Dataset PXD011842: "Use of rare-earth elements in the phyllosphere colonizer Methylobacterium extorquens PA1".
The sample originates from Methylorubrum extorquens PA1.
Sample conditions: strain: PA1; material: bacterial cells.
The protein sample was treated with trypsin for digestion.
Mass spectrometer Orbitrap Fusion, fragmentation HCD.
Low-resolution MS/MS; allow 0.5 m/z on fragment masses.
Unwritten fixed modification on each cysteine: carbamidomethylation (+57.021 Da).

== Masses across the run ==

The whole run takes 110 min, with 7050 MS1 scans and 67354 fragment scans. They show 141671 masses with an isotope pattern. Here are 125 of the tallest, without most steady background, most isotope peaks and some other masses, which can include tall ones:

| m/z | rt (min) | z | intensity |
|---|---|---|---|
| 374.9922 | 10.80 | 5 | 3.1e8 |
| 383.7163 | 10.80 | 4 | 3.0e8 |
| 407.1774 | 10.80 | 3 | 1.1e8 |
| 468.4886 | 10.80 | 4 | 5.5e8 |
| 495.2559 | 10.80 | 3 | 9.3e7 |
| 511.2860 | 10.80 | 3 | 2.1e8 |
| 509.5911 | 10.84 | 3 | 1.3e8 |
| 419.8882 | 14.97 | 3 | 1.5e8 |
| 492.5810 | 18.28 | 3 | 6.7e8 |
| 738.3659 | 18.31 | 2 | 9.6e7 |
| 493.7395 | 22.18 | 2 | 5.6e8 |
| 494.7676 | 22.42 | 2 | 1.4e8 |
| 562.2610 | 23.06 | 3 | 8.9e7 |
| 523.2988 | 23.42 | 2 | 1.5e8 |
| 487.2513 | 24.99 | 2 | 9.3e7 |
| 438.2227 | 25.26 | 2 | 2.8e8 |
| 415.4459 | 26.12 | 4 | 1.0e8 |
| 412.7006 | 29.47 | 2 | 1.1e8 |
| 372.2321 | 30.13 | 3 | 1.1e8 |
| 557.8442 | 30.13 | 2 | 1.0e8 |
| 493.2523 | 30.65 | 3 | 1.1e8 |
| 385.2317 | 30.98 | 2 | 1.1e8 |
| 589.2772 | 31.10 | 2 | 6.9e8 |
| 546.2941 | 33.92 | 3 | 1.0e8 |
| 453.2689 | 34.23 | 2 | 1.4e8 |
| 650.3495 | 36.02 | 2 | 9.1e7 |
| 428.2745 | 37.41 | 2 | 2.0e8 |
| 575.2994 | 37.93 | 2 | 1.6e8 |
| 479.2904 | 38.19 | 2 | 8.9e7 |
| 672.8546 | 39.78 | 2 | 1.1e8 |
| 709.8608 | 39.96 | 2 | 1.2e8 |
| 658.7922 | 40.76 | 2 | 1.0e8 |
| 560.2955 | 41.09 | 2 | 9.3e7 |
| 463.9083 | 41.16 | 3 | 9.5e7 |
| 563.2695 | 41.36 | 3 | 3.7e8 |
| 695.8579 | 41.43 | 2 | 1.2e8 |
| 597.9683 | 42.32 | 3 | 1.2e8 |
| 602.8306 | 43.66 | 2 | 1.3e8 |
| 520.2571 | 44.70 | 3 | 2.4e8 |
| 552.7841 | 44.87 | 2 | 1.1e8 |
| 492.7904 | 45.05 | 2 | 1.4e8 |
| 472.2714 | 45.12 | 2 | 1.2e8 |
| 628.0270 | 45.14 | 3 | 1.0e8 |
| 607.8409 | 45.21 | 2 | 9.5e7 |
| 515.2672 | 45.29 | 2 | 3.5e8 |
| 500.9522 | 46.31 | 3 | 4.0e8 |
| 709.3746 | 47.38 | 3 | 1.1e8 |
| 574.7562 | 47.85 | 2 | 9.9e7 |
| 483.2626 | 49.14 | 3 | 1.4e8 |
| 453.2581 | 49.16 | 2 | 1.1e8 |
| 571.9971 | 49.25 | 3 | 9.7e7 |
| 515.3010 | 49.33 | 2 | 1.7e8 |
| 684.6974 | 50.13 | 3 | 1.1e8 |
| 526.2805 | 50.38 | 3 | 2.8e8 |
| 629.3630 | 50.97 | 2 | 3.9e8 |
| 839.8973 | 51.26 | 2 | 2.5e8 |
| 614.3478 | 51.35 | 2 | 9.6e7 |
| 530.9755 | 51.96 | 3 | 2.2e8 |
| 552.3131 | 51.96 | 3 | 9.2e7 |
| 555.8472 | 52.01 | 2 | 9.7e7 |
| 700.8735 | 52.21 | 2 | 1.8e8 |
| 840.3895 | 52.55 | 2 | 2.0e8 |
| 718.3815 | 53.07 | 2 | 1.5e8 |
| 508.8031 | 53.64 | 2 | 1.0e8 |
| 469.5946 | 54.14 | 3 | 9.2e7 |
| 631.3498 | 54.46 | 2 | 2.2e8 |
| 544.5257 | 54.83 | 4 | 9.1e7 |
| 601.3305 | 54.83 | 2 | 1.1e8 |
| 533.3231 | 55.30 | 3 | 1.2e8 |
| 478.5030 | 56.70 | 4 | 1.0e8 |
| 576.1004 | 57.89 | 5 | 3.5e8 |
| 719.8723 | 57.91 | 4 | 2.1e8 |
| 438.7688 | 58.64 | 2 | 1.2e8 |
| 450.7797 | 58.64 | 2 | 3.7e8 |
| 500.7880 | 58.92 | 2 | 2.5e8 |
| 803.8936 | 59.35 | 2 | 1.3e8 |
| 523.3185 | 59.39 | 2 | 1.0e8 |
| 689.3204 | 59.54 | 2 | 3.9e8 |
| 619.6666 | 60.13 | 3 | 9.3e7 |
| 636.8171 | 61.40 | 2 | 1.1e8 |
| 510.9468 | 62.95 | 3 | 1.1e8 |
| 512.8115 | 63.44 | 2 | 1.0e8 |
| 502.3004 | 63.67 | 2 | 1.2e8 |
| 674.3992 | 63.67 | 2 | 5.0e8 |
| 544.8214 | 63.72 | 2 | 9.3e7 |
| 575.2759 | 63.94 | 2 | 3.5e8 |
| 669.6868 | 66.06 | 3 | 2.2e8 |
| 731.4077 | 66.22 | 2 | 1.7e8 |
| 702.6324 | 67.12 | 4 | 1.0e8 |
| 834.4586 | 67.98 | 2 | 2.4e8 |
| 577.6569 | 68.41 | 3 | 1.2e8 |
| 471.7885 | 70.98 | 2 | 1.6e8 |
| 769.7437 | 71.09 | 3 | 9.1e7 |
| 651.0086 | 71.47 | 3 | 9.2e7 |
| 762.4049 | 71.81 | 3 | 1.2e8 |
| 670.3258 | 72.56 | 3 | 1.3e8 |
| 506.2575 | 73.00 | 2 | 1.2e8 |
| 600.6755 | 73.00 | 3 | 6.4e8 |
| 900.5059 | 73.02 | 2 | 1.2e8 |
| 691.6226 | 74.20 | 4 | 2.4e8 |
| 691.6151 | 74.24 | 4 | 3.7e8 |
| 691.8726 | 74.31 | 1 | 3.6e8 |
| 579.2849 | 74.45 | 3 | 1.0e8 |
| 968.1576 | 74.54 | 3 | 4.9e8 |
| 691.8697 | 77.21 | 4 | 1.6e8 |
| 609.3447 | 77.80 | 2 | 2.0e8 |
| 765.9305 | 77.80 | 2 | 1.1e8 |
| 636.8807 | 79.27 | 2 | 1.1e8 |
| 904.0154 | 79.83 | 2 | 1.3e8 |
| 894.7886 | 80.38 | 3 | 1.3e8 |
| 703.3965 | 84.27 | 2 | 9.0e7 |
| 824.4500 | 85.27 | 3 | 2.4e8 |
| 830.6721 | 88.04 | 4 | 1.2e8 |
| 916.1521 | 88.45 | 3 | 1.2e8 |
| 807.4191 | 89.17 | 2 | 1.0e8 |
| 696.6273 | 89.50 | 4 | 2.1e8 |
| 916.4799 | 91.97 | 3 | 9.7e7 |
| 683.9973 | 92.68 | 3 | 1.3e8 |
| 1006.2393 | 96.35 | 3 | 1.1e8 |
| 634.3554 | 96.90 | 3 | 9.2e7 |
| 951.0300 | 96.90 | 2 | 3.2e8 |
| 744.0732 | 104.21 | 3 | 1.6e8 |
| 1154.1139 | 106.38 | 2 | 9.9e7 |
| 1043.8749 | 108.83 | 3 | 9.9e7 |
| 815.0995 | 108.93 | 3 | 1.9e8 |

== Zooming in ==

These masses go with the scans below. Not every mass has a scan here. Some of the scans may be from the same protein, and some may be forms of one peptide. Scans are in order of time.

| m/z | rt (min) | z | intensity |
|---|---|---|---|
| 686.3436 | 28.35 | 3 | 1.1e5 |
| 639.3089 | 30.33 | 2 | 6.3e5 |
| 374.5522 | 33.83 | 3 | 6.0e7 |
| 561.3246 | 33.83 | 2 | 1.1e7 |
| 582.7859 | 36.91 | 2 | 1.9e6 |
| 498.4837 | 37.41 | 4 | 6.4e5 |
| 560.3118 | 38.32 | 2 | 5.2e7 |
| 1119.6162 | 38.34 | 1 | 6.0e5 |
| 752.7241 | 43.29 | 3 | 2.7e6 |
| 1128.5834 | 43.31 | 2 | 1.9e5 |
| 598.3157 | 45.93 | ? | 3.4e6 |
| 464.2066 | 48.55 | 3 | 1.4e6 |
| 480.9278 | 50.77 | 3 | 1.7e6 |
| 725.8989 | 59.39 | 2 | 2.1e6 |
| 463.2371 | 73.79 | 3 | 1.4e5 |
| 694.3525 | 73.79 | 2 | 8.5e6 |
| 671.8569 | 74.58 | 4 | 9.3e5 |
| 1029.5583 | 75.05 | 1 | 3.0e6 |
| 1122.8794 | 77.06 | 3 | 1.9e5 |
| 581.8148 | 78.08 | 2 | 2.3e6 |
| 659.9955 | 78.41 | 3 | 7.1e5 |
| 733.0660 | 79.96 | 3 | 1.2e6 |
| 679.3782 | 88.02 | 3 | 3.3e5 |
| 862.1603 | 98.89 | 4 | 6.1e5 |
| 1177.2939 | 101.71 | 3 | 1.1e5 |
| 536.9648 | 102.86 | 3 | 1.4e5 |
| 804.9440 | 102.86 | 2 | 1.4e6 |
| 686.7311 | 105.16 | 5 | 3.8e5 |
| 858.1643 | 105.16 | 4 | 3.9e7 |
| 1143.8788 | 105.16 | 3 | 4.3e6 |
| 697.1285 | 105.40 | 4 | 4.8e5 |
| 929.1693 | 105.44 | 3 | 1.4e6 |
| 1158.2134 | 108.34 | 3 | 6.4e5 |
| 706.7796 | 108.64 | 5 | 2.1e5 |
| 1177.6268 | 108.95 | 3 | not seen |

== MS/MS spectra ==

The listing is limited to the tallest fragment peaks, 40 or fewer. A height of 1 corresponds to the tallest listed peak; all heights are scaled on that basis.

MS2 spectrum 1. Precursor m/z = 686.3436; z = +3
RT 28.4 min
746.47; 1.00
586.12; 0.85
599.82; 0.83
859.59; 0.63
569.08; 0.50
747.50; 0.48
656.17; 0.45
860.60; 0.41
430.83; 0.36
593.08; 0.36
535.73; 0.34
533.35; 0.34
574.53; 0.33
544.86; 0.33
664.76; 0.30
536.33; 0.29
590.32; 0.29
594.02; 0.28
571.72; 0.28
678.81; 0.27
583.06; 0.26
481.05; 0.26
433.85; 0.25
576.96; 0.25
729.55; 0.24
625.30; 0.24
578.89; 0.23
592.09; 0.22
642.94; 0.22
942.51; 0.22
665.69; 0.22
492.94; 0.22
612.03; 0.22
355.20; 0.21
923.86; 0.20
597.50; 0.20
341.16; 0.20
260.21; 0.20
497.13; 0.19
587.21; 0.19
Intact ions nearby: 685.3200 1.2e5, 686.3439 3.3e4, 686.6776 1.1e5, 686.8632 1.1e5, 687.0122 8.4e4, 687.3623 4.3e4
Fragment ions: 746.47 -> y8, 859.59 -> y9, 923.86 -> y17²⁺, 341.16 -> b3, 497.13 -> b4, 942.51 -> b8, 535.73 -> b9²⁺, 599.82 -> b10²⁺, 656.17 -> b11²⁺, 747.50 -> y8 isotope, 860.60 -> y9 isotope
Hits:
1) NPERPGYQQQLGTTTGGPR (prob. 90%)
Protein: Uncharacterized protein (BK022_25745, A0A1S1NZV5, Methylorubrum extorquens)

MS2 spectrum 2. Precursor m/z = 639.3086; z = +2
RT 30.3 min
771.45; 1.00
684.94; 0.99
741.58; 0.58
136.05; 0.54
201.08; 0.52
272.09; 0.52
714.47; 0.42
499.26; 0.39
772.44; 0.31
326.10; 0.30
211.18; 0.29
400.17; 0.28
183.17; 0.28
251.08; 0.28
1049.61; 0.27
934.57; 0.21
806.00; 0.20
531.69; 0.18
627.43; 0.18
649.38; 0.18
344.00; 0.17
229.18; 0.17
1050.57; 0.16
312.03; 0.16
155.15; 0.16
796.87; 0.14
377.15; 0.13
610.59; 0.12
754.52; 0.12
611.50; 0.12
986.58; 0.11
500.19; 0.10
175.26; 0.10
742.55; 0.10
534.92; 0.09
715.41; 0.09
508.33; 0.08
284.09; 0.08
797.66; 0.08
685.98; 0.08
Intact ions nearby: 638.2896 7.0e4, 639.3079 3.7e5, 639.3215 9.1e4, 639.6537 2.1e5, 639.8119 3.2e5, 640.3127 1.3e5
Fragment ions: 175.26 -> y1, 272.09 -> y2, 400.17 -> y3, 499.26 -> y4, 627.43 -> y5, 714.47 -> y6, 771.45 -> y7, 934.57 -> y8, 1049.61 -> y9, 229.18 -> b2, 344.00 -> b3, 754.52 -> y7-NH3, 211.18 -> b2-H2O, 326.10 -> b3-H2O, 201.08 -> a2, 136.05 -> immonium Y, 500.19 -> y4 isotope, 715.41 -> y6 isotope, 772.44 -> y7 isotope, 1050.57 -> y9 isotope
Hits:
1) EVDYGSQVQPR (prob. 99%)
Protein: 17 kDa surface antigen (BK022_09020, A0A1S1P6P0, Methylorubrum extorquens)

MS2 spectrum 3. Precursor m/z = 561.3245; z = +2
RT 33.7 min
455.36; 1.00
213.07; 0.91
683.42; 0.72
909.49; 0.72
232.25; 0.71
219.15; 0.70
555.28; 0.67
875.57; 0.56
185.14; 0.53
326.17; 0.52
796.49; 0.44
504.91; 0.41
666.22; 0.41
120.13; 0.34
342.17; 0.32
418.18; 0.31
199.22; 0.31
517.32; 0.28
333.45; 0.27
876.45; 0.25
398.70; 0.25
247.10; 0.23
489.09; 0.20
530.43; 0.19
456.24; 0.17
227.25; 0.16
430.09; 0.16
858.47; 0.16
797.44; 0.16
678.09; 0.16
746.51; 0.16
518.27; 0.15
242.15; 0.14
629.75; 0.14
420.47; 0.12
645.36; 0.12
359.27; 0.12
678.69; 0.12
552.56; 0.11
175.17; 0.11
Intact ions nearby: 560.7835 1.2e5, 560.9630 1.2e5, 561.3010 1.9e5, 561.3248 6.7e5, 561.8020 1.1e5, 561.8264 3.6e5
Fragment ions: 175.17 -> y1, 232.25 -> y2, 418.18 -> y4, 555.28 -> y5, 683.42 -> y6, 342.17 -> y6²⁺, 796.49 -> y7, 398.70 -> y7²⁺, 909.49 -> y8, 455.36 -> y8²⁺, 504.91 -> y9²⁺, 213.07 -> b2, 326.17 -> b3, 185.14 -> a2, 552.56 -> p-H2O²⁺, 797.44 -> y7 isotope
Hits:
1) LVLLQHADGR (prob. 99%)
Protein: Putative aliphatic sulfonates-binding protein (KEC54_01430, A0AAX3WFX3, Methylorubrum extorquens)

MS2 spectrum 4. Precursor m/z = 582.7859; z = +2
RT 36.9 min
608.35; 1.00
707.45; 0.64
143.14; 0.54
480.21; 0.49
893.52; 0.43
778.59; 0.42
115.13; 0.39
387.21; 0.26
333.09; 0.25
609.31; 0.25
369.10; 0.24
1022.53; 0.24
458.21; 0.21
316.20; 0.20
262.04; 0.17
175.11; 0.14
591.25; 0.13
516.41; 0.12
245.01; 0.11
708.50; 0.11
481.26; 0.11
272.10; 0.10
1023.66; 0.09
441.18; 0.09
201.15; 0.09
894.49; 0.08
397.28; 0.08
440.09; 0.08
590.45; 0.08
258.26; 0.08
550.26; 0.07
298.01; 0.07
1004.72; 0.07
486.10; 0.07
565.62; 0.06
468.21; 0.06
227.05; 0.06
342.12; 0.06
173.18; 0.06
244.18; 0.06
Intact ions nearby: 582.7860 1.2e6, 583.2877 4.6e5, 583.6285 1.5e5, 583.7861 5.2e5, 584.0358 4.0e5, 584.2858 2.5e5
Fragment ions: 175.11 -> y1, 262.04 -> y2, 333.09 -> y3, 480.21 -> y4, 608.35 -> y5, 707.45 -> y6, 778.59 -> y7, 893.52 -> y8, 1022.53 -> y9, 143.14 -> b2, 272.10 -> b3, 387.21 -> b4, 458.21 -> b5, 316.20 -> y3-NH3, 590.45 -> y5-H2O, 591.25 -> y5-NH3, 369.10 -> b4-H2O, 440.09 -> b5-H2O, 115.13 -> a2, 481.26 -> y4 isotope, 609.31 -> y5 isotope, 708.50 -> y6 isotope, 894.49 -> y8 isotope, 1023.66 -> y9 isotope
Hits:
1) AAEDAVQFASR (prob. 99%)
Protein: Anthranilate synthase component 1 (trpE, A0AAX3WET3, Methylorubrum extorquens)

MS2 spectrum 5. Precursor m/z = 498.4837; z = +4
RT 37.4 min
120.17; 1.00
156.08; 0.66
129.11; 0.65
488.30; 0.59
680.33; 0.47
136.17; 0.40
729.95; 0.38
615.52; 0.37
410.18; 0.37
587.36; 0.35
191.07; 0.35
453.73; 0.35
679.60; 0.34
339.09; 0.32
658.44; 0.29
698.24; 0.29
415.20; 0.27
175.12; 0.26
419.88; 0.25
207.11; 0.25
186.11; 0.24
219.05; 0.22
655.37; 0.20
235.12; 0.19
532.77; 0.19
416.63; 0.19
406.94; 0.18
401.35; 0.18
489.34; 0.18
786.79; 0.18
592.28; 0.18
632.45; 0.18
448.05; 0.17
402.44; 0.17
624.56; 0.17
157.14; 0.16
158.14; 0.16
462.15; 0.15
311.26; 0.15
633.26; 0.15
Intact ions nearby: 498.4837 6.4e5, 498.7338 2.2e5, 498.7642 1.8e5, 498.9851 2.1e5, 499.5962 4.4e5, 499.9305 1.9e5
Fragment ions: 156.08 -> y1, 415.20 -> y3, 219.05 -> b2, 453.73 -> b12³⁺, 532.77 -> b10-H2O²⁺, 191.07 -> a2, 615.52 -> b11²⁺ or y16³⁺, 120.17 -> immonium F
Hits:
1) FAGKVEPHESFESMMKH (prob. 90%)
Protein: Uncharacterized protein (BK022_06060, A0A1S1P6Y5, Methylorubrum extorquens)

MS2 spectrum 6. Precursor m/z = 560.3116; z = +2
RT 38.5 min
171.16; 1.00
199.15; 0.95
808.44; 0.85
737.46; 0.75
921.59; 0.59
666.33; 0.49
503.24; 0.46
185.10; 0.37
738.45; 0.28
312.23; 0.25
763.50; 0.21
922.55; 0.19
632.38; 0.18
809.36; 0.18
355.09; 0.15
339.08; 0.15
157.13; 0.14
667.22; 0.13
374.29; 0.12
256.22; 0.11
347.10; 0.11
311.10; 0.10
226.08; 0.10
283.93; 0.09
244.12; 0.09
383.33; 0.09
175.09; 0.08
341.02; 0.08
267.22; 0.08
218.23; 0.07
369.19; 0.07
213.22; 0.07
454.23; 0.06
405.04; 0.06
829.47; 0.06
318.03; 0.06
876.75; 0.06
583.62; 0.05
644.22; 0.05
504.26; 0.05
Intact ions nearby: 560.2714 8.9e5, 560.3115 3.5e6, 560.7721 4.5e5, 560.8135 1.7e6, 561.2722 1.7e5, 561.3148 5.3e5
Fragment ions: 175.09 -> y1, 374.29 -> y3, 503.24 -> y4, 666.33 -> y5, 737.46 -> y6, 369.19 -> y6²⁺, 808.44 -> y7, 921.59 -> y8, 199.15 -> b2, 312.23 -> b3, 383.33 -> b4, 454.23 -> b5, 157.13 -> y1-H2O, 171.16 -> a2, 504.26 -> y4 isotope, 667.22 -> y5 isotope, 738.45 -> y6 isotope, 809.36 -> y7 isotope, 922.55 -> y8 isotope
Hits:
1) VVIAAYEQAR (prob. 99%)
Protein: Putative aliphatic sulfonates-binding protein (KEC54_01430, A0AAX3WFX3, Methylorubrum extorquens)

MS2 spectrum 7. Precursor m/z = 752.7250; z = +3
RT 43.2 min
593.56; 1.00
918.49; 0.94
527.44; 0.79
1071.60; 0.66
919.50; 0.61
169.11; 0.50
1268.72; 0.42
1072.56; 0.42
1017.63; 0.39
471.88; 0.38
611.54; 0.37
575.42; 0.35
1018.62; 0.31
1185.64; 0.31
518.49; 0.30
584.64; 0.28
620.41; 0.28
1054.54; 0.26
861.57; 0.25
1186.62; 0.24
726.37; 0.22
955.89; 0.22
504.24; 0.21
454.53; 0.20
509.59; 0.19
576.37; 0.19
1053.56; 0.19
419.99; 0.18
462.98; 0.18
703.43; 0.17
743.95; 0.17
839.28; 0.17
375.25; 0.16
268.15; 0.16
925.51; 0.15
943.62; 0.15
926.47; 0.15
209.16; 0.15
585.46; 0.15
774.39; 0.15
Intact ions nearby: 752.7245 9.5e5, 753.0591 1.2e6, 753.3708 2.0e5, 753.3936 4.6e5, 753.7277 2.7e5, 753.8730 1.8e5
Fragment ions: 375.25 -> y3, 504.24 -> y4, 575.42 -> y5, 703.43 -> y6, 774.39 -> y7, 861.57 -> y8, 918.49 -> y9, 1017.63 -> y10, 509.59 -> y10²⁺, 1185.64 -> y12, 593.56 -> y12²⁺, 527.44 -> b4, 1071.60 -> b9, 620.41 -> b11²⁺, 726.37 -> b6-NH3, 925.51 -> b8-H2O, 1053.56 -> b9-H2O, 1054.54 -> b9-NH3, 611.54 -> b11-H2O²⁺, 943.62 -> b8 or y18²⁺, 919.50 -> y9 isotope, 1018.62 -> y10 isotope, 1072.56 -> b9 isotope, 1186.62 -> y12 isotope
Hits:
1) QIERTDLSQPAVGSAQAESIR (prob. 99%)
Protein: Putative aliphatic sulfonates-binding protein (KEC54_01430, A0AAX3WFX3, Methylorubrum extorquens)

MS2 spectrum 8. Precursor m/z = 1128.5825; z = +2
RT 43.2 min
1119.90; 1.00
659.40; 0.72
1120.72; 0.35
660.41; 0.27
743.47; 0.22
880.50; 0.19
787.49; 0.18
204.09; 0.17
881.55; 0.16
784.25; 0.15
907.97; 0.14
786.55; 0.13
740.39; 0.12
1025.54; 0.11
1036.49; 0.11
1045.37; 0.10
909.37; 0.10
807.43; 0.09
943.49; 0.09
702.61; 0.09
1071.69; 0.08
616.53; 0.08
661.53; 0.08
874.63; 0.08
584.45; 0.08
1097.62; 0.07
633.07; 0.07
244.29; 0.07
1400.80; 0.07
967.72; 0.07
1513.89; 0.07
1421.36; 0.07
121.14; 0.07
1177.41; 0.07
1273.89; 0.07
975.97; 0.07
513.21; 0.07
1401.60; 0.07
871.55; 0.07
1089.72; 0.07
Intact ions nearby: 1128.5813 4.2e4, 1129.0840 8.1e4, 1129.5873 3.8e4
Fragment ions: 1400.80 -> y14, 1513.89 -> y15, 743.47 -> b6, 943.49 -> b8, 1071.69 -> b9, 584.45 -> y12-H2O²⁺, 1119.90 -> p-H2O²⁺
Hits:
1) QIERTDLSQPAVGSAQAESIR (prob. 90%)
Protein: Putative aliphatic sulfonates-binding protein (KEC54_01430, A0AAX3WFX3, Methylorubrum extorquens)

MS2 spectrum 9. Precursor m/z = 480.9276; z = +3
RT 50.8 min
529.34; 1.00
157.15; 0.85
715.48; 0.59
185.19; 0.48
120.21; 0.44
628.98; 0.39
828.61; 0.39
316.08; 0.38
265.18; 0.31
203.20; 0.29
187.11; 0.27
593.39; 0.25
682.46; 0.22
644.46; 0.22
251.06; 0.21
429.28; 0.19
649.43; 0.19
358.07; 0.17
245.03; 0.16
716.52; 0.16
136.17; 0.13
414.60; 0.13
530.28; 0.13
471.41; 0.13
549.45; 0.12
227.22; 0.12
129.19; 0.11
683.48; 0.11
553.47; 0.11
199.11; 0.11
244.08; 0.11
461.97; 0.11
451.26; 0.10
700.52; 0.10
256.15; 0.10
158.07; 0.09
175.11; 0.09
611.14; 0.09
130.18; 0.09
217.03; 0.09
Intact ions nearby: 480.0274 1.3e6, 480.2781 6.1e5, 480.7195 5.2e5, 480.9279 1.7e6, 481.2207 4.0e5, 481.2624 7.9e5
Fragment ions: 175.11 -> y1, 529.34 -> y4, 265.18 -> y4²⁺, 644.46 -> y5, 715.48 -> y6, 828.61 -> y7, 471.41 -> y8²⁺, 593.39 -> y10²⁺, 628.98 -> y11²⁺, 185.19 -> b2, 157.15 -> y1-H2O or a2, 530.28 -> y4 isotope, 716.52 -> y6 isotope
Hits:
1) ALADELLADPKER (prob. 99%)
Protein: Anthranilate synthase component 1 (trpE, A0AAX3WET3, Methylorubrum extorquens)

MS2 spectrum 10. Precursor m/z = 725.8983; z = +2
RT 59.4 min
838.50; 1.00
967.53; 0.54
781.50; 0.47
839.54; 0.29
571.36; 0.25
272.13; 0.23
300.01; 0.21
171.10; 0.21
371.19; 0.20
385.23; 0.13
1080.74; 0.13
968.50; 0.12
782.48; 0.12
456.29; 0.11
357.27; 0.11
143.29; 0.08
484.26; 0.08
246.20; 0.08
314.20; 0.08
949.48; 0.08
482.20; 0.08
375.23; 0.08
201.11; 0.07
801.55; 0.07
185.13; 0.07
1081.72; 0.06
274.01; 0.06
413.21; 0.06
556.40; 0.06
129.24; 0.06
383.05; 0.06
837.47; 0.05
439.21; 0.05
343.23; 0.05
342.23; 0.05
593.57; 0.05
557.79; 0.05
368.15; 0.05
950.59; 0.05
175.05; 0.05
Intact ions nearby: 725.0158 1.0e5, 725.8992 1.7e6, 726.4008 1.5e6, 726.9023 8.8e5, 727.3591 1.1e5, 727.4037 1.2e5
Fragment ions: 175.05 -> y1, 246.20 -> y2, 375.23 -> y3, 571.36 -> y5, 781.50 -> y7, 838.50 -> y8, 967.53 -> y9, 1080.74 -> y10, 171.10 -> b2, 300.01 -> b3, 371.19 -> b4, 484.26 -> b5, 357.27 -> y3-H2O, 143.29 -> a2, 272.13 -> a3, 343.23 -> a4, 456.29 -> a5 or y4-H2O, 782.48 -> y7 isotope, 839.54 -> y8 isotope, 968.50 -> y9 isotope, 1081.72 -> y10 isotope
Hits:
1) VAEALEGPLPVEAR (prob. 99%)
Protein: Anthranilate synthase component 1 (trpE, A0AAX3WET3, Methylorubrum extorquens)

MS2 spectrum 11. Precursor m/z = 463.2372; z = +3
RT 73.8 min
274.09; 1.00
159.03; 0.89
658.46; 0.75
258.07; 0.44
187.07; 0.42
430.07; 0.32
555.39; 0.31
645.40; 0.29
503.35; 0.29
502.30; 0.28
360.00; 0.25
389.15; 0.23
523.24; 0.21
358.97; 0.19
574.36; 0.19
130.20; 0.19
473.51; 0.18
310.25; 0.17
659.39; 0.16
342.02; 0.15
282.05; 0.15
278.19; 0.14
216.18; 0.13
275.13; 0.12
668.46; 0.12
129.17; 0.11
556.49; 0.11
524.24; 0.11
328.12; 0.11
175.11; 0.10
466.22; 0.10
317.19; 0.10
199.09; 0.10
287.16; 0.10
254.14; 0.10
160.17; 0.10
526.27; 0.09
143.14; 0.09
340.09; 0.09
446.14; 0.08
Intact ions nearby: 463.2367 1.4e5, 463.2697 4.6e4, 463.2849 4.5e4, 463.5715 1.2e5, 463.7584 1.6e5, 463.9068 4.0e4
Fragment ions: 175.11 -> y1, 274.09 -> y2, 389.15 -> y3, 502.30 -> y4, 658.46 -> y6, 473.51 -> y8²⁺, 187.07 -> b2, 258.07 -> b3, 159.03 -> immonium W, 659.39 -> y6 isotope
Hits:
1) DAAANTWGVLDVR (prob. 99%)
Protein: Putative aliphatic sulfonates-binding protein (KEC54_01430, A0AAX3WFX3, Methylorubrum extorquens)

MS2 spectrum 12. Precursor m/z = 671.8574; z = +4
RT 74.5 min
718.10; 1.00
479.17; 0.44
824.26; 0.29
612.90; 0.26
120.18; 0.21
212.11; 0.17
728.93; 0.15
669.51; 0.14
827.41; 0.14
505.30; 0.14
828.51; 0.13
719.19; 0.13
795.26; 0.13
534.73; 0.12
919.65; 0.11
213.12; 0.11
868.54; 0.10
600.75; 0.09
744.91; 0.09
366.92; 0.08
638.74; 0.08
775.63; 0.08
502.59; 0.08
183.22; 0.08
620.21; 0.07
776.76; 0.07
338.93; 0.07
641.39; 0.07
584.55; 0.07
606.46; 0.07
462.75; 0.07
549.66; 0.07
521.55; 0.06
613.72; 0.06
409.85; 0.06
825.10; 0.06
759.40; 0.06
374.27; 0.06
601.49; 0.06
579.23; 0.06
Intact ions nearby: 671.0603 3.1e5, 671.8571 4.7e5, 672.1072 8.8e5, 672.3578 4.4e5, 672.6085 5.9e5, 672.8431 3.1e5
Fragment ions: 534.73 -> y9²⁺, 584.55 -> y10²⁺, 612.90 -> y11²⁺, 669.51 -> y12²⁺, 718.10 -> y13²⁺, 479.17 -> y13³⁺, 775.63 -> y14²⁺, 824.26 -> y15²⁺, 549.66 -> y15³⁺, 620.21 -> y17³⁺, 601.49 -> b5, 827.41 -> b7, 462.75 -> b8²⁺, 759.40 -> b14²⁺
Hits:
1) AMERLPEPNPDPLGVPDAILMRPR (prob. 90%)
Protein: Anthranilate synthase component 1 (trpE, A0AAX3WET3, Methylorubrum extorquens)

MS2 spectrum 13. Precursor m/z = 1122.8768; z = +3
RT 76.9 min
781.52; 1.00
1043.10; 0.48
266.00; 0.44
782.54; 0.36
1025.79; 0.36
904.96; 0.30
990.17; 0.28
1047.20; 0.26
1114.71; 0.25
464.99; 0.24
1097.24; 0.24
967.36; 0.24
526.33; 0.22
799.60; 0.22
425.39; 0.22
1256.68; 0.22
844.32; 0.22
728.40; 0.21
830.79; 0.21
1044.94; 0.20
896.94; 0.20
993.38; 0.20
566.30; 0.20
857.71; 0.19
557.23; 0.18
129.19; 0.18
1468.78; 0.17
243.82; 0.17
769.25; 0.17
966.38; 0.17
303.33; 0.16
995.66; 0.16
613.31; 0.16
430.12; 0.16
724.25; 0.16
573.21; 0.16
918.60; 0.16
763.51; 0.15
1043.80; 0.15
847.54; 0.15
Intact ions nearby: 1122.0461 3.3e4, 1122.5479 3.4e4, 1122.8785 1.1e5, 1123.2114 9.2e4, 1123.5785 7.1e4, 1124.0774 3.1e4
Fragment ions: no assignments
Hits: no confident match

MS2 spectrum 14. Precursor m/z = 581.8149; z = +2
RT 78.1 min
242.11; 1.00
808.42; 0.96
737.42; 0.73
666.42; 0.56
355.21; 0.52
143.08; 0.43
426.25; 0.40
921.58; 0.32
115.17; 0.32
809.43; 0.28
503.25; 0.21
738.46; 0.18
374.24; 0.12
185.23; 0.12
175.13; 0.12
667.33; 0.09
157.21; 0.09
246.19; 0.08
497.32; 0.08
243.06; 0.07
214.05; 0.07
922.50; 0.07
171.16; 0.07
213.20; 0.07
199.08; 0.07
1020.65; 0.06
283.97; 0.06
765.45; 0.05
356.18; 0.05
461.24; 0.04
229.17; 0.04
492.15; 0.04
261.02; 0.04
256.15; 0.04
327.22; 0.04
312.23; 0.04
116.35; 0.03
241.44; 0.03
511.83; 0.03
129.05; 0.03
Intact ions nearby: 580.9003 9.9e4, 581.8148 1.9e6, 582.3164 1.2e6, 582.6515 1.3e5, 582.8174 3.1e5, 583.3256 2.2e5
Compared with scan 6, the neutral mass is about 43.01 Da heavier. Recurring here: that scan's y1, y3, y4, y5, y6, y7 and y8. Shifted by that mass: that scan's b2 to 242.11, b3 to 355.21, b4 to 426.25, b5 to 497.32.
Fragment ions: 175.13 -> y1, 246.19 -> y2, 374.24 -> y3, 503.25 -> y4, 666.42 -> y5, 737.42 -> y6, 808.42 -> y7, 921.58 -> y8, 461.24 -> y8²⁺, 1020.65 -> y9, 143.08 -> b1, 242.11 -> b2, 355.21 -> b3, 426.25 -> b4, 497.32 -> b5, 157.21 -> y1-H2O, 229.17 -> y2-NH3, 115.17 -> a1, 214.05 -> a2, 327.22 -> a3, 667.33 -> y5 isotope, 738.46 -> y6 isotope, 809.43 -> y7 isotope, 922.50 -> y8 isotope
Hits:
1) [+43.0058]-VVIAAYEQAR (prob. 90%)
Protein: Putative aliphatic sulfonates-binding protein (KEC54_01430, A0AAX3WFX3, Methylorubrum extorquens)

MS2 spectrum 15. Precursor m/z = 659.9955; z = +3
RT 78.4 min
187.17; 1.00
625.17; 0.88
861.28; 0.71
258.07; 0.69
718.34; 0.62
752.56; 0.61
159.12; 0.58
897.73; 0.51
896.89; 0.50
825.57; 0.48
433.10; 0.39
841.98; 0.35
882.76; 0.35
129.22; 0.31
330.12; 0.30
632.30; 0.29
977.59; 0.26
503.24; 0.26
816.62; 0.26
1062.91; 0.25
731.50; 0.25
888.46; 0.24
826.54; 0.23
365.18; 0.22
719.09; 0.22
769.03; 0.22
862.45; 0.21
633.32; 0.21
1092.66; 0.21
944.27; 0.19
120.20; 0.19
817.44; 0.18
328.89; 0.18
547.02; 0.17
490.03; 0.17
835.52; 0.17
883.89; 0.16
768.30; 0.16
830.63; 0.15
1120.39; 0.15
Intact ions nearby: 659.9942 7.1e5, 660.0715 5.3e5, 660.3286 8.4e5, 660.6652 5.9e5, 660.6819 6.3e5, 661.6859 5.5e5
Against scan 11, the neutral mass is about 590.27 Da heavier. The peaks in common include that scan's b2 and b3. Moved by the same mass, divided by the ion's charge: that scan's y4 to 1092.66 (y9 here), y8²⁺ to 768.30 (y13²⁺ here).
Fragment ions: 365.18 -> y3, 433.10 -> y7²⁺, 1092.66 -> y9, 547.02 -> y9²⁺, 625.17 -> y11²⁺, 718.34 -> y12²⁺, 768.30 -> y13²⁺, 825.57 -> y14²⁺, 861.28 -> y15²⁺, 896.89 -> y16²⁺, 187.17 -> b2, 258.07 -> b3, 328.89 -> b4, 816.62 -> y14-H2O²⁺, 120.20 -> immonium F, 159.12 -> immonium W
Hits:
1) DAAANTWGVLDVREDFAK (prob. 99%)
Protein: Putative aliphatic sulfonates-binding protein (KEC54_01430, A0AAX3WFX3, Methylorubrum extorquens)

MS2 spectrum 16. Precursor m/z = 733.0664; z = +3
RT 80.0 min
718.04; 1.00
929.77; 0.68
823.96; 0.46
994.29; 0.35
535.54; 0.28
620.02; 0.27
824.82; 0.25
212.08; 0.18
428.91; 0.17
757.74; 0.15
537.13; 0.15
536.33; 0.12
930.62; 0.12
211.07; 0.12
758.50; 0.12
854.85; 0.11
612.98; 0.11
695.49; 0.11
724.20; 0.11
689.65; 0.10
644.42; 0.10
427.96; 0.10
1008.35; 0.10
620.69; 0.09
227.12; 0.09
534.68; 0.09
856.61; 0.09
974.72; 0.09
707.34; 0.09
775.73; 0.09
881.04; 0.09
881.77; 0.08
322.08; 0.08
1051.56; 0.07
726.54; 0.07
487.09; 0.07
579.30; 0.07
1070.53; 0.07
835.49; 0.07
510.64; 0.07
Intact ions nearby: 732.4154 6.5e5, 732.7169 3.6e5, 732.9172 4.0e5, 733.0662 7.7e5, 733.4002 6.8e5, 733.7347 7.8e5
Against scan 12, the neutral mass is about 487.22 Da lighter. The peaks in common include that scan's y11²⁺, y13²⁺, y14²⁺ and y15²⁺.
Fragment ions: 856.61 -> y7, 428.91 -> y7²⁺, 612.98 -> y11²⁺, 718.04 -> y13²⁺, 775.73 -> y14²⁺, 823.96 -> y15²⁺, 881.04 -> y16²⁺, 929.77 -> y17²⁺, 994.29 -> y18²⁺, 695.49 -> y19³⁺, 211.07 -> b2, 707.34 -> b14²⁺, 1051.56 -> y9-NH3, 322.08 -> b3-H2O
Hits:
1) LPEPNPDPLGVPDAILMRPR (prob. 99%)
Protein: Anthranilate synthase component 1 (trpE, A0AAX3WET3, Methylorubrum extorquens)

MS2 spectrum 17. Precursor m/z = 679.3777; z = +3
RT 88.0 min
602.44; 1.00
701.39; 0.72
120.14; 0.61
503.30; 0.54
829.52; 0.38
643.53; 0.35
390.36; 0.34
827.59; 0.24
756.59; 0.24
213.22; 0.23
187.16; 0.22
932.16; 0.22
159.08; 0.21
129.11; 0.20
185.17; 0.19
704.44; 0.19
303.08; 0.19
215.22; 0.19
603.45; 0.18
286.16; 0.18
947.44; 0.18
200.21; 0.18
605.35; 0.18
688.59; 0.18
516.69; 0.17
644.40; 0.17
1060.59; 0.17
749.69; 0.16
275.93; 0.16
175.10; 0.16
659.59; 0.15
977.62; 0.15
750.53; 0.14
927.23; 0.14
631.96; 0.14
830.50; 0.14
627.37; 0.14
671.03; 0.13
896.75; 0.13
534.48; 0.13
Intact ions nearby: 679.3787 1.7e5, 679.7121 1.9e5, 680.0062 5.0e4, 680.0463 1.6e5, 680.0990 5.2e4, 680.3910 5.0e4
Fragment ions: 175.10 -> y1, 390.36 -> y3, 503.30 -> y4, 602.44 -> y5, 701.39 -> y6, 829.52 -> y7, 200.21 -> b2, 605.35 -> b5, 704.44 -> b6, 947.44 -> b9, 1060.59 -> b10, 286.16 -> y2-NH3, 659.59 -> b12-H2O²⁺, 303.08 -> y2 or b5²⁺, 120.14 -> immonium F, 603.45 -> y5 isotope, 830.50 -> y7 isotope
Hits:
1) AKEYIVAGDIFQVVLSQR (prob. 99%)
Protein: Anthranilate synthase component 1 (trpE, A0AAX3WET3, Methylorubrum extorquens)

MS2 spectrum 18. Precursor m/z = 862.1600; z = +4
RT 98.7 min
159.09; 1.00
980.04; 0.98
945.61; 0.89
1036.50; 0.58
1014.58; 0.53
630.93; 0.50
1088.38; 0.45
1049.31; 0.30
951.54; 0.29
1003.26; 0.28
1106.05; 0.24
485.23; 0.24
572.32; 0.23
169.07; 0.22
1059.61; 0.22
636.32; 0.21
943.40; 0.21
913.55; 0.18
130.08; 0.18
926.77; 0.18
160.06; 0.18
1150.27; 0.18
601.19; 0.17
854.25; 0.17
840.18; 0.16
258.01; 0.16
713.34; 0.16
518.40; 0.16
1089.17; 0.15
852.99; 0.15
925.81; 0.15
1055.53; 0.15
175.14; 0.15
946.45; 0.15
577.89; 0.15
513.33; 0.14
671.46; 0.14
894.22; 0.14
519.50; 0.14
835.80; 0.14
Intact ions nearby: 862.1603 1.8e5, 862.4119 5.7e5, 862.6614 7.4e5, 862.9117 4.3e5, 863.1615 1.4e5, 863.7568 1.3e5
Fragment ions: 175.14 -> y1, 572.32 -> y4, 671.46 -> y5, 945.61 -> y17²⁺, 630.93 -> y17³⁺, 1003.26 -> y18²⁺, 1088.38 -> y20²⁺, 943.40 -> b9, 1014.58 -> b10, 601.19 -> b11²⁺, 636.32 -> b12²⁺, 913.55 -> y8-NH3, 1059.61 -> y9 or y19²⁺, 159.09 -> immonium W
Hits:
1) TALDRGDVDAWAGLDPMM[+15.9949]AAAEIESGDVLFHR (prob. 50%)
2) TALDRGDVDAWAGLDPM[+15.9949]MAAAEIESGDVLFHR (prob. 40%)
Protein: Putative aliphatic sulfonates-binding protein (KEC54_01430, A0AAX3WFX3, Methylorubrum extorquens)

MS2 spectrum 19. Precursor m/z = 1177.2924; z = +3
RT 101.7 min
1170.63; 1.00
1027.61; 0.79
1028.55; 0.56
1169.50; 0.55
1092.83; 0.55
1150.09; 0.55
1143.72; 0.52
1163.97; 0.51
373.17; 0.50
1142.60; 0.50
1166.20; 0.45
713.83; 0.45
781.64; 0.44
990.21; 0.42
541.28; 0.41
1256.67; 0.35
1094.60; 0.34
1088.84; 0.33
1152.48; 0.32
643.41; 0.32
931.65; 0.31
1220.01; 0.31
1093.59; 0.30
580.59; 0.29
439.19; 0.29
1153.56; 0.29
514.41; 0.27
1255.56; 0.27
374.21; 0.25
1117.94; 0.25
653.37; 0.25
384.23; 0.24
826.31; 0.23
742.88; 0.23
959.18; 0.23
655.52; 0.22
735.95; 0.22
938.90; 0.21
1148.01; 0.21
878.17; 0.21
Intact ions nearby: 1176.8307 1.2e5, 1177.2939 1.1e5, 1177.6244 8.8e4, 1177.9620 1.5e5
Fragment ions: 373.17 -> y3, 541.28 -> y5, 655.52 -> y6, 1027.61 -> y9, 514.41 -> y9²⁺, 1142.60 -> y10, 1255.56 -> y11, 1170.63 -> y23²⁺, 384.23 -> b5, 938.90 -> b21²⁺, 1028.55 -> y9 isotope
Hits:
1) AAGLALQQAGVIPASTDVAAAVEGLIDPQFNPAPTR (prob. 90%)
Protein: Putative aliphatic sulfonates-binding protein (KEC54_01430, A0AAX3WFX3, Methylorubrum extorquens)

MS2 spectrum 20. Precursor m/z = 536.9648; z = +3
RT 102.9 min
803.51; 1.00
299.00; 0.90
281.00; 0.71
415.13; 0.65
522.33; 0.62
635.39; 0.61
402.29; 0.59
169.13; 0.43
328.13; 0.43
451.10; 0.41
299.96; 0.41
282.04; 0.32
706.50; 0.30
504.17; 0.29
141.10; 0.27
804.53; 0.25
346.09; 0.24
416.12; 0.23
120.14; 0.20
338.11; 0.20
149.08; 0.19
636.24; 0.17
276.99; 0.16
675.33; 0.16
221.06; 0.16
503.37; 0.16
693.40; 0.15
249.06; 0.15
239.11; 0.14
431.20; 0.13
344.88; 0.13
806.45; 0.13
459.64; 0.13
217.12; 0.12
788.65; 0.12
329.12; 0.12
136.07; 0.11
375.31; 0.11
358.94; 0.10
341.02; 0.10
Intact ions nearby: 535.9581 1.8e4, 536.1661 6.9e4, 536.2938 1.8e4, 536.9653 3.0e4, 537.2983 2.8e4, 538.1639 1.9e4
Fragment ions: 338.11 -> y2, 451.10 -> y3, 522.33 -> y4, 635.39 -> y5, 706.50 -> y6, 803.51 -> y7, 402.29 -> y7²⁺, 276.99 -> b2, 693.40 -> b6, 806.45 -> b7, 675.33 -> b6-H2O, 249.06 -> a2, 120.14 -> immonium F, 136.07 -> immonium Y, 636.24 -> y5 isotope, 804.53 -> y7 isotope
Hits:
1) FEAPFTLPALALYR (prob. 99%)
Protein: Anthranilate synthase component 1 (trpE, A0AAX3WET3, Methylorubrum extorquens)

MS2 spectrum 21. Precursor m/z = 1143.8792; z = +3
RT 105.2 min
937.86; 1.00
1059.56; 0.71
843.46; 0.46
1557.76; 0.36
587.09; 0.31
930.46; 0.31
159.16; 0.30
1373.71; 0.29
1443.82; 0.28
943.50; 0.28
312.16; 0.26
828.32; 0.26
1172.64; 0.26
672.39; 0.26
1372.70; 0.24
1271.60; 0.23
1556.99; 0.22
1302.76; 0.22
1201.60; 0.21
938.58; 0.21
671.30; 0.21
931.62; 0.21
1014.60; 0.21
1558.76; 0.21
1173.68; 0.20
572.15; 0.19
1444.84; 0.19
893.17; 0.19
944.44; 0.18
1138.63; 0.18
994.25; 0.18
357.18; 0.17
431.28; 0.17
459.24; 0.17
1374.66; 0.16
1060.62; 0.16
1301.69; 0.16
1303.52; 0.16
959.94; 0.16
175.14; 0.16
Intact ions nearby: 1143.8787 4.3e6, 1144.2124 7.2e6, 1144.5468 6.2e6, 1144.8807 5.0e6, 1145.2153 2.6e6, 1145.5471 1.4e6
Fragment ions: 175.14 -> y1, 312.16 -> y2, 459.24 -> y3, 671.30 -> y5, 843.46 -> y7, 930.46 -> y8, 1059.56 -> y9, 1172.64 -> y10, 1301.69 -> y11, 1372.70 -> y12, 1443.82 -> y13, 937.86 -> y17²⁺, 828.32 -> b8, 943.50 -> b9, 1014.60 -> b10, 1271.60 -> b12, 893.17 -> b17²⁺, 994.25 -> b19²⁺, 587.09 -> y10²⁺ or y16-H2O³⁺, 159.16 -> immonium W, 931.62 -> y8 isotope, 944.44 -> b9 isotope, 1060.62 -> y9 isotope, 1173.68 -> y10 isotope, 1444.84 -> y13 isotope
Hits:
1) TALDRGDVDAWAGLDPMMAAAEIESGDVLFHR (prob. 99%)
Protein: Putative aliphatic sulfonates-binding protein (KEC54_01430, A0AAX3WFX3, Methylorubrum extorquens)

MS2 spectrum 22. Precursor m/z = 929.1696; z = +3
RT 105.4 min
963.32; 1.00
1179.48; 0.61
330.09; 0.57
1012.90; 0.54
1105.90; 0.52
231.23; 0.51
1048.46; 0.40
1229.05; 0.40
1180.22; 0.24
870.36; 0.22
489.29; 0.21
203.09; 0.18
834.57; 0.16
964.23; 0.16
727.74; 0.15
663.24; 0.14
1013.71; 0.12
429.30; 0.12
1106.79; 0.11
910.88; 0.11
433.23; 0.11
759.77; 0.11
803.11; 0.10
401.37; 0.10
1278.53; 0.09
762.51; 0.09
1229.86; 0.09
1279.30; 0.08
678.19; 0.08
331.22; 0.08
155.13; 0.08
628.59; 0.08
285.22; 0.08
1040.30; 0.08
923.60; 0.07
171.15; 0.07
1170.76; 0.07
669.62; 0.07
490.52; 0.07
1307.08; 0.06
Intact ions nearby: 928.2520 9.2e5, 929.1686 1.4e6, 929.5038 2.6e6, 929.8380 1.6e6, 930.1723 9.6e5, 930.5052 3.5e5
Fragment ions: 489.29 -> y5, 628.59 -> y12²⁺, 678.19 -> y13²⁺, 727.74 -> y14²⁺, 834.57 -> y16²⁺, 870.36 -> y17²⁺, 963.32 -> y19²⁺, 1012.90 -> y20²⁺, 1048.46 -> y21²⁺, 1105.90 -> y22²⁺, 1179.48 -> y23²⁺, 1229.05 -> y24²⁺, 1278.53 -> y25²⁺, 231.23 -> b2, 330.09 -> b3, 429.30 -> b4, 762.51 -> b7, 203.09 -> a2, 401.37 -> a4
Hits:
1) VMVVFDAVADALTVVTPVRPTDGVSAR (prob. 99%)
Protein: Anthranilate synthase component 1 (trpE, A0AAX3WET3, Methylorubrum extorquens)

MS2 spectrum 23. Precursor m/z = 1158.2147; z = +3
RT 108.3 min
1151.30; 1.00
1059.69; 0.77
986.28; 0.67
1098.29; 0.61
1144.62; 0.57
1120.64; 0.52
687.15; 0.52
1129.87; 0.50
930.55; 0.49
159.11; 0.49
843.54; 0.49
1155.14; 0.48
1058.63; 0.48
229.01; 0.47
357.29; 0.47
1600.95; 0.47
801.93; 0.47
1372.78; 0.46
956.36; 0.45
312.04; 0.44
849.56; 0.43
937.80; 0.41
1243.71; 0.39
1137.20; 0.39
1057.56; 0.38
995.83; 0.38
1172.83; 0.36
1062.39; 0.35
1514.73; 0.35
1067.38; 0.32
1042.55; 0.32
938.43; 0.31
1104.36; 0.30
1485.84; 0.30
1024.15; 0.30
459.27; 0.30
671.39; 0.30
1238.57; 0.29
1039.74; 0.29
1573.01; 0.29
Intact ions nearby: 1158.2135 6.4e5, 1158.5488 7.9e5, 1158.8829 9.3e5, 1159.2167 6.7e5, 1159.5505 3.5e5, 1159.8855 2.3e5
Fragment ions: no assignments
Hits: no confident match

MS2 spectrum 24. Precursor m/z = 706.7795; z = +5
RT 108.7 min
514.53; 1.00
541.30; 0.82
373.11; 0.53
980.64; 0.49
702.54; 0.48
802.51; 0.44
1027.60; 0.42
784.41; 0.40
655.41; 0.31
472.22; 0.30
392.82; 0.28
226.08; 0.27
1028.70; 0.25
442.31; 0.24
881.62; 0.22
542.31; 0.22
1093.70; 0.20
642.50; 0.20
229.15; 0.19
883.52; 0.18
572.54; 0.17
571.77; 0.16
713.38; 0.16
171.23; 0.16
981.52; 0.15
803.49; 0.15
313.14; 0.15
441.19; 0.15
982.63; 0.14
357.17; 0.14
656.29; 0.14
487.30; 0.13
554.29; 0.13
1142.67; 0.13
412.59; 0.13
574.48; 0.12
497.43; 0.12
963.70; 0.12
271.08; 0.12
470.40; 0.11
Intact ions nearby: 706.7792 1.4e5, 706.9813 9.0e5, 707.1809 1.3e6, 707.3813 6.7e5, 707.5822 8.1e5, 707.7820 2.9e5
The same neutral mass as scan 19, in a different charge state, but 7 min later. Shared peaks include that scan's y3, y5, y6, y9, y9²⁺ and y10.
Fragment ions: 373.11 -> y3, 541.30 -> y5, 655.41 -> y6, 802.51 -> y7, 1027.60 -> y9, 514.53 -> y9²⁺, 1142.67 -> y10, 571.77 -> y10²⁺, 713.38 -> y13²⁺, 497.43 -> b6, 881.62 -> b10, 980.64 -> b11, 1093.70 -> b12, 542.31 -> y5 isotope, 656.29 -> y6 isotope, 803.49 -> y7 isotope, 981.52 -> b11 isotope, 1028.70 -> y9 isotope
Hits:
1) AAGLALQQAGVIPASTDVAAAVEGLIDPQFNPAPTR (prob. 90%)
Protein: Putative aliphatic sulfonates-binding protein (KEC54_01430, A0AAX3WFX3, Methylorubrum extorquens)

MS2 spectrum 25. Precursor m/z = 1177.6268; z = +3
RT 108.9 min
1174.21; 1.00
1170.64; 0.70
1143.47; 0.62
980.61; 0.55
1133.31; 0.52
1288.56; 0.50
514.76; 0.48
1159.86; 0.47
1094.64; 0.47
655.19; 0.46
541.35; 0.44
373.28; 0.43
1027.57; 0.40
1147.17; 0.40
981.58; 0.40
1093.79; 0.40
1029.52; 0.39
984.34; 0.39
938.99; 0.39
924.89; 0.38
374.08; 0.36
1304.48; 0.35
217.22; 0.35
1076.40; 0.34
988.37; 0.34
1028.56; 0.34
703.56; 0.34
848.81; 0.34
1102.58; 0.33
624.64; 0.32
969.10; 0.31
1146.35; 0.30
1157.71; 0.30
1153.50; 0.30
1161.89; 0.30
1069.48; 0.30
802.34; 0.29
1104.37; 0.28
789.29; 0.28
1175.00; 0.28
Fragment ions: 373.28 -> y3, 541.35 -> y5, 802.34 -> y7, 1027.57 -> y9, 1170.64 -> y23²⁺, 980.61 -> b11, 1093.79 -> b12, 938.99 -> b21²⁺, 1161.89 -> y23-H2O²⁺, 981.58 -> b11 isotope
Hits:
1) AAGLALQQAGVIPASTDVAAAVEGLIDPQFNPAPTR at M+1 (prob. 45%)
2) AAGLALQQAGVIPASTDVAAAVEGLIDPQ[+0.9840]FNPAPTR (prob. 10%)
Protein: Putative aliphatic sulfonates-binding protein (KEC54_01430, A0AAX3WFX3, Methylorubrum extorquens), if the peptide is right

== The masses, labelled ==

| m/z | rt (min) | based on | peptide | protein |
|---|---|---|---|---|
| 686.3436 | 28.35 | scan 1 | NPERPGYQQQLGTTTGGPR | Uncharacterized protein (A0A1S1NZV5) |
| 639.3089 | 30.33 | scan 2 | EVDYGSQVQPR | 17 kDa surface antigen (A0A1S1P6P0) |
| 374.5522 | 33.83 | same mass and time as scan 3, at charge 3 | LVLLQHADGR | Putative aliphatic sulfonates-binding protein (A0AAX3WFX3) |
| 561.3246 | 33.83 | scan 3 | LVLLQHADGR | Putative aliphatic sulfonates-binding protein (A0AAX3WFX3) |
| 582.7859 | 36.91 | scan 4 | AAEDAVQFASR | trpE |
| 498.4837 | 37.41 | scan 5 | FAGKVEPHESFESMMKH | Uncharacterized protein (A0A1S1P6Y5) |
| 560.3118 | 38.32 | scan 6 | VVIAAYEQAR | Putative aliphatic sulfonates-binding protein (A0AAX3WFX3) |
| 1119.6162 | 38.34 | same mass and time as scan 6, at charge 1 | VVIAAYEQAR | Putative aliphatic sulfonates-binding protein (A0AAX3WFX3) |
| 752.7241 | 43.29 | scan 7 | QIERTDLSQPAVGSAQAESIR | Putative aliphatic sulfonates-binding protein (A0AAX3WFX3) |
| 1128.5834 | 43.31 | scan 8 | QIERTDLSQPAVGSAQAESIR | Putative aliphatic sulfonates-binding protein (A0AAX3WFX3) |
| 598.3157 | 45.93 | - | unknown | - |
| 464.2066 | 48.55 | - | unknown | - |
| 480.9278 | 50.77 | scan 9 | ALADELLADPKER | trpE |
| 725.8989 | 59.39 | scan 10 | VAEALEGPLPVEAR | trpE |
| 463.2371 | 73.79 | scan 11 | DAAANTWGVLDVR | Putative aliphatic sulfonates-binding protein (A0AAX3WFX3) |
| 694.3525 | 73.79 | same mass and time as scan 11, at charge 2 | DAAANTWGVLDVR | Putative aliphatic sulfonates-binding protein (A0AAX3WFX3) |
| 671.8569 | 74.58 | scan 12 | AMERLPEPNPDPLGVPDAILMRPR | trpE |
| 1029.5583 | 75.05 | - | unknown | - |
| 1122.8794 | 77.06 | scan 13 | unknown | - |
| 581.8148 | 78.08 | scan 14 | [+43.0058]-VVIAAYEQAR | Putative aliphatic sulfonates-binding protein (A0AAX3WFX3) |
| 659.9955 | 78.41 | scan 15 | DAAANTWGVLDVREDFAK | Putative aliphatic sulfonates-binding protein (A0AAX3WFX3) |
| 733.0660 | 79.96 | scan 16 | LPEPNPDPLGVPDAILMRPR | trpE |
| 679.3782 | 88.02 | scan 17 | AKEYIVAGDIFQVVLSQR | trpE |
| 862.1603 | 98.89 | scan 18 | TALDRGDVDAWAGLDPMM[+15.9949]AAAEIESGDVLFHR (site uncertain) | Putative aliphatic sulfonates-binding protein (A0AAX3WFX3) |
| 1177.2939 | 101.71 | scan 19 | AAGLALQQAGVIPASTDVAAAVEGLIDPQFNPAPTR | Putative aliphatic sulfonates-binding protein (A0AAX3WFX3) |
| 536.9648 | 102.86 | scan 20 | FEAPFTLPALALYR | trpE |
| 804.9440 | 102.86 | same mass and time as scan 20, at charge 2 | FEAPFTLPALALYR | trpE |
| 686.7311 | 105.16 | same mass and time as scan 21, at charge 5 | TALDRGDVDAWAGLDPMMAAAEIESGDVLFHR | Putative aliphatic sulfonates-binding protein (A0AAX3WFX3) |
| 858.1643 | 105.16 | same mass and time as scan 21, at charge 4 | TALDRGDVDAWAGLDPMMAAAEIESGDVLFHR | Putative aliphatic sulfonates-binding protein (A0AAX3WFX3) |
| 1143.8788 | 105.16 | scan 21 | TALDRGDVDAWAGLDPMMAAAEIESGDVLFHR | Putative aliphatic sulfonates-binding protein (A0AAX3WFX3) |
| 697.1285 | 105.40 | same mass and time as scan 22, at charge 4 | VMVVFDAVADALTVVTPVRPTDGVSAR | trpE |
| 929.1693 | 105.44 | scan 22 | VMVVFDAVADALTVVTPVRPTDGVSAR | trpE |
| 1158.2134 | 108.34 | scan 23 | unknown | - |
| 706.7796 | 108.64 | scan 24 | AAGLALQQAGVIPASTDVAAAVEGLIDPQFNPAPTR | Putative aliphatic sulfonates-binding protein (A0AAX3WFX3) |
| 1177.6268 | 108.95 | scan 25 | AAGLALQQAGVIPASTDVAAAVEGLIDPQFNPAPTR at M+1 (only a guess) | Putative aliphatic sulfonates-binding protein (A0AAX3WFX3), if the peptide is right |

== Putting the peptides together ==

- Scans 3, 6, 7, 8, 11, 14, 15, 18, 19, 21 and 24: 7 peptides of Putative aliphatic sulfonates-binding protein (KEC54_01430, A0AAX3WFX3, Methylorubrum extorquens). These scans cover residues 164-223, 231-240 and 268-324 of its 324 residues. Scan 25 may belong here too.
- Scans 4, 9, 10, 12, 16, 17, 20 and 22: 8 peptides of Anthranilate synthase component 1 (trpE, A0AAX3WET3, Methylorubrum extorquens). These scans cover residues 138-188, 201-214, 241-272, 329-341 and 491-501 of its 506 residues.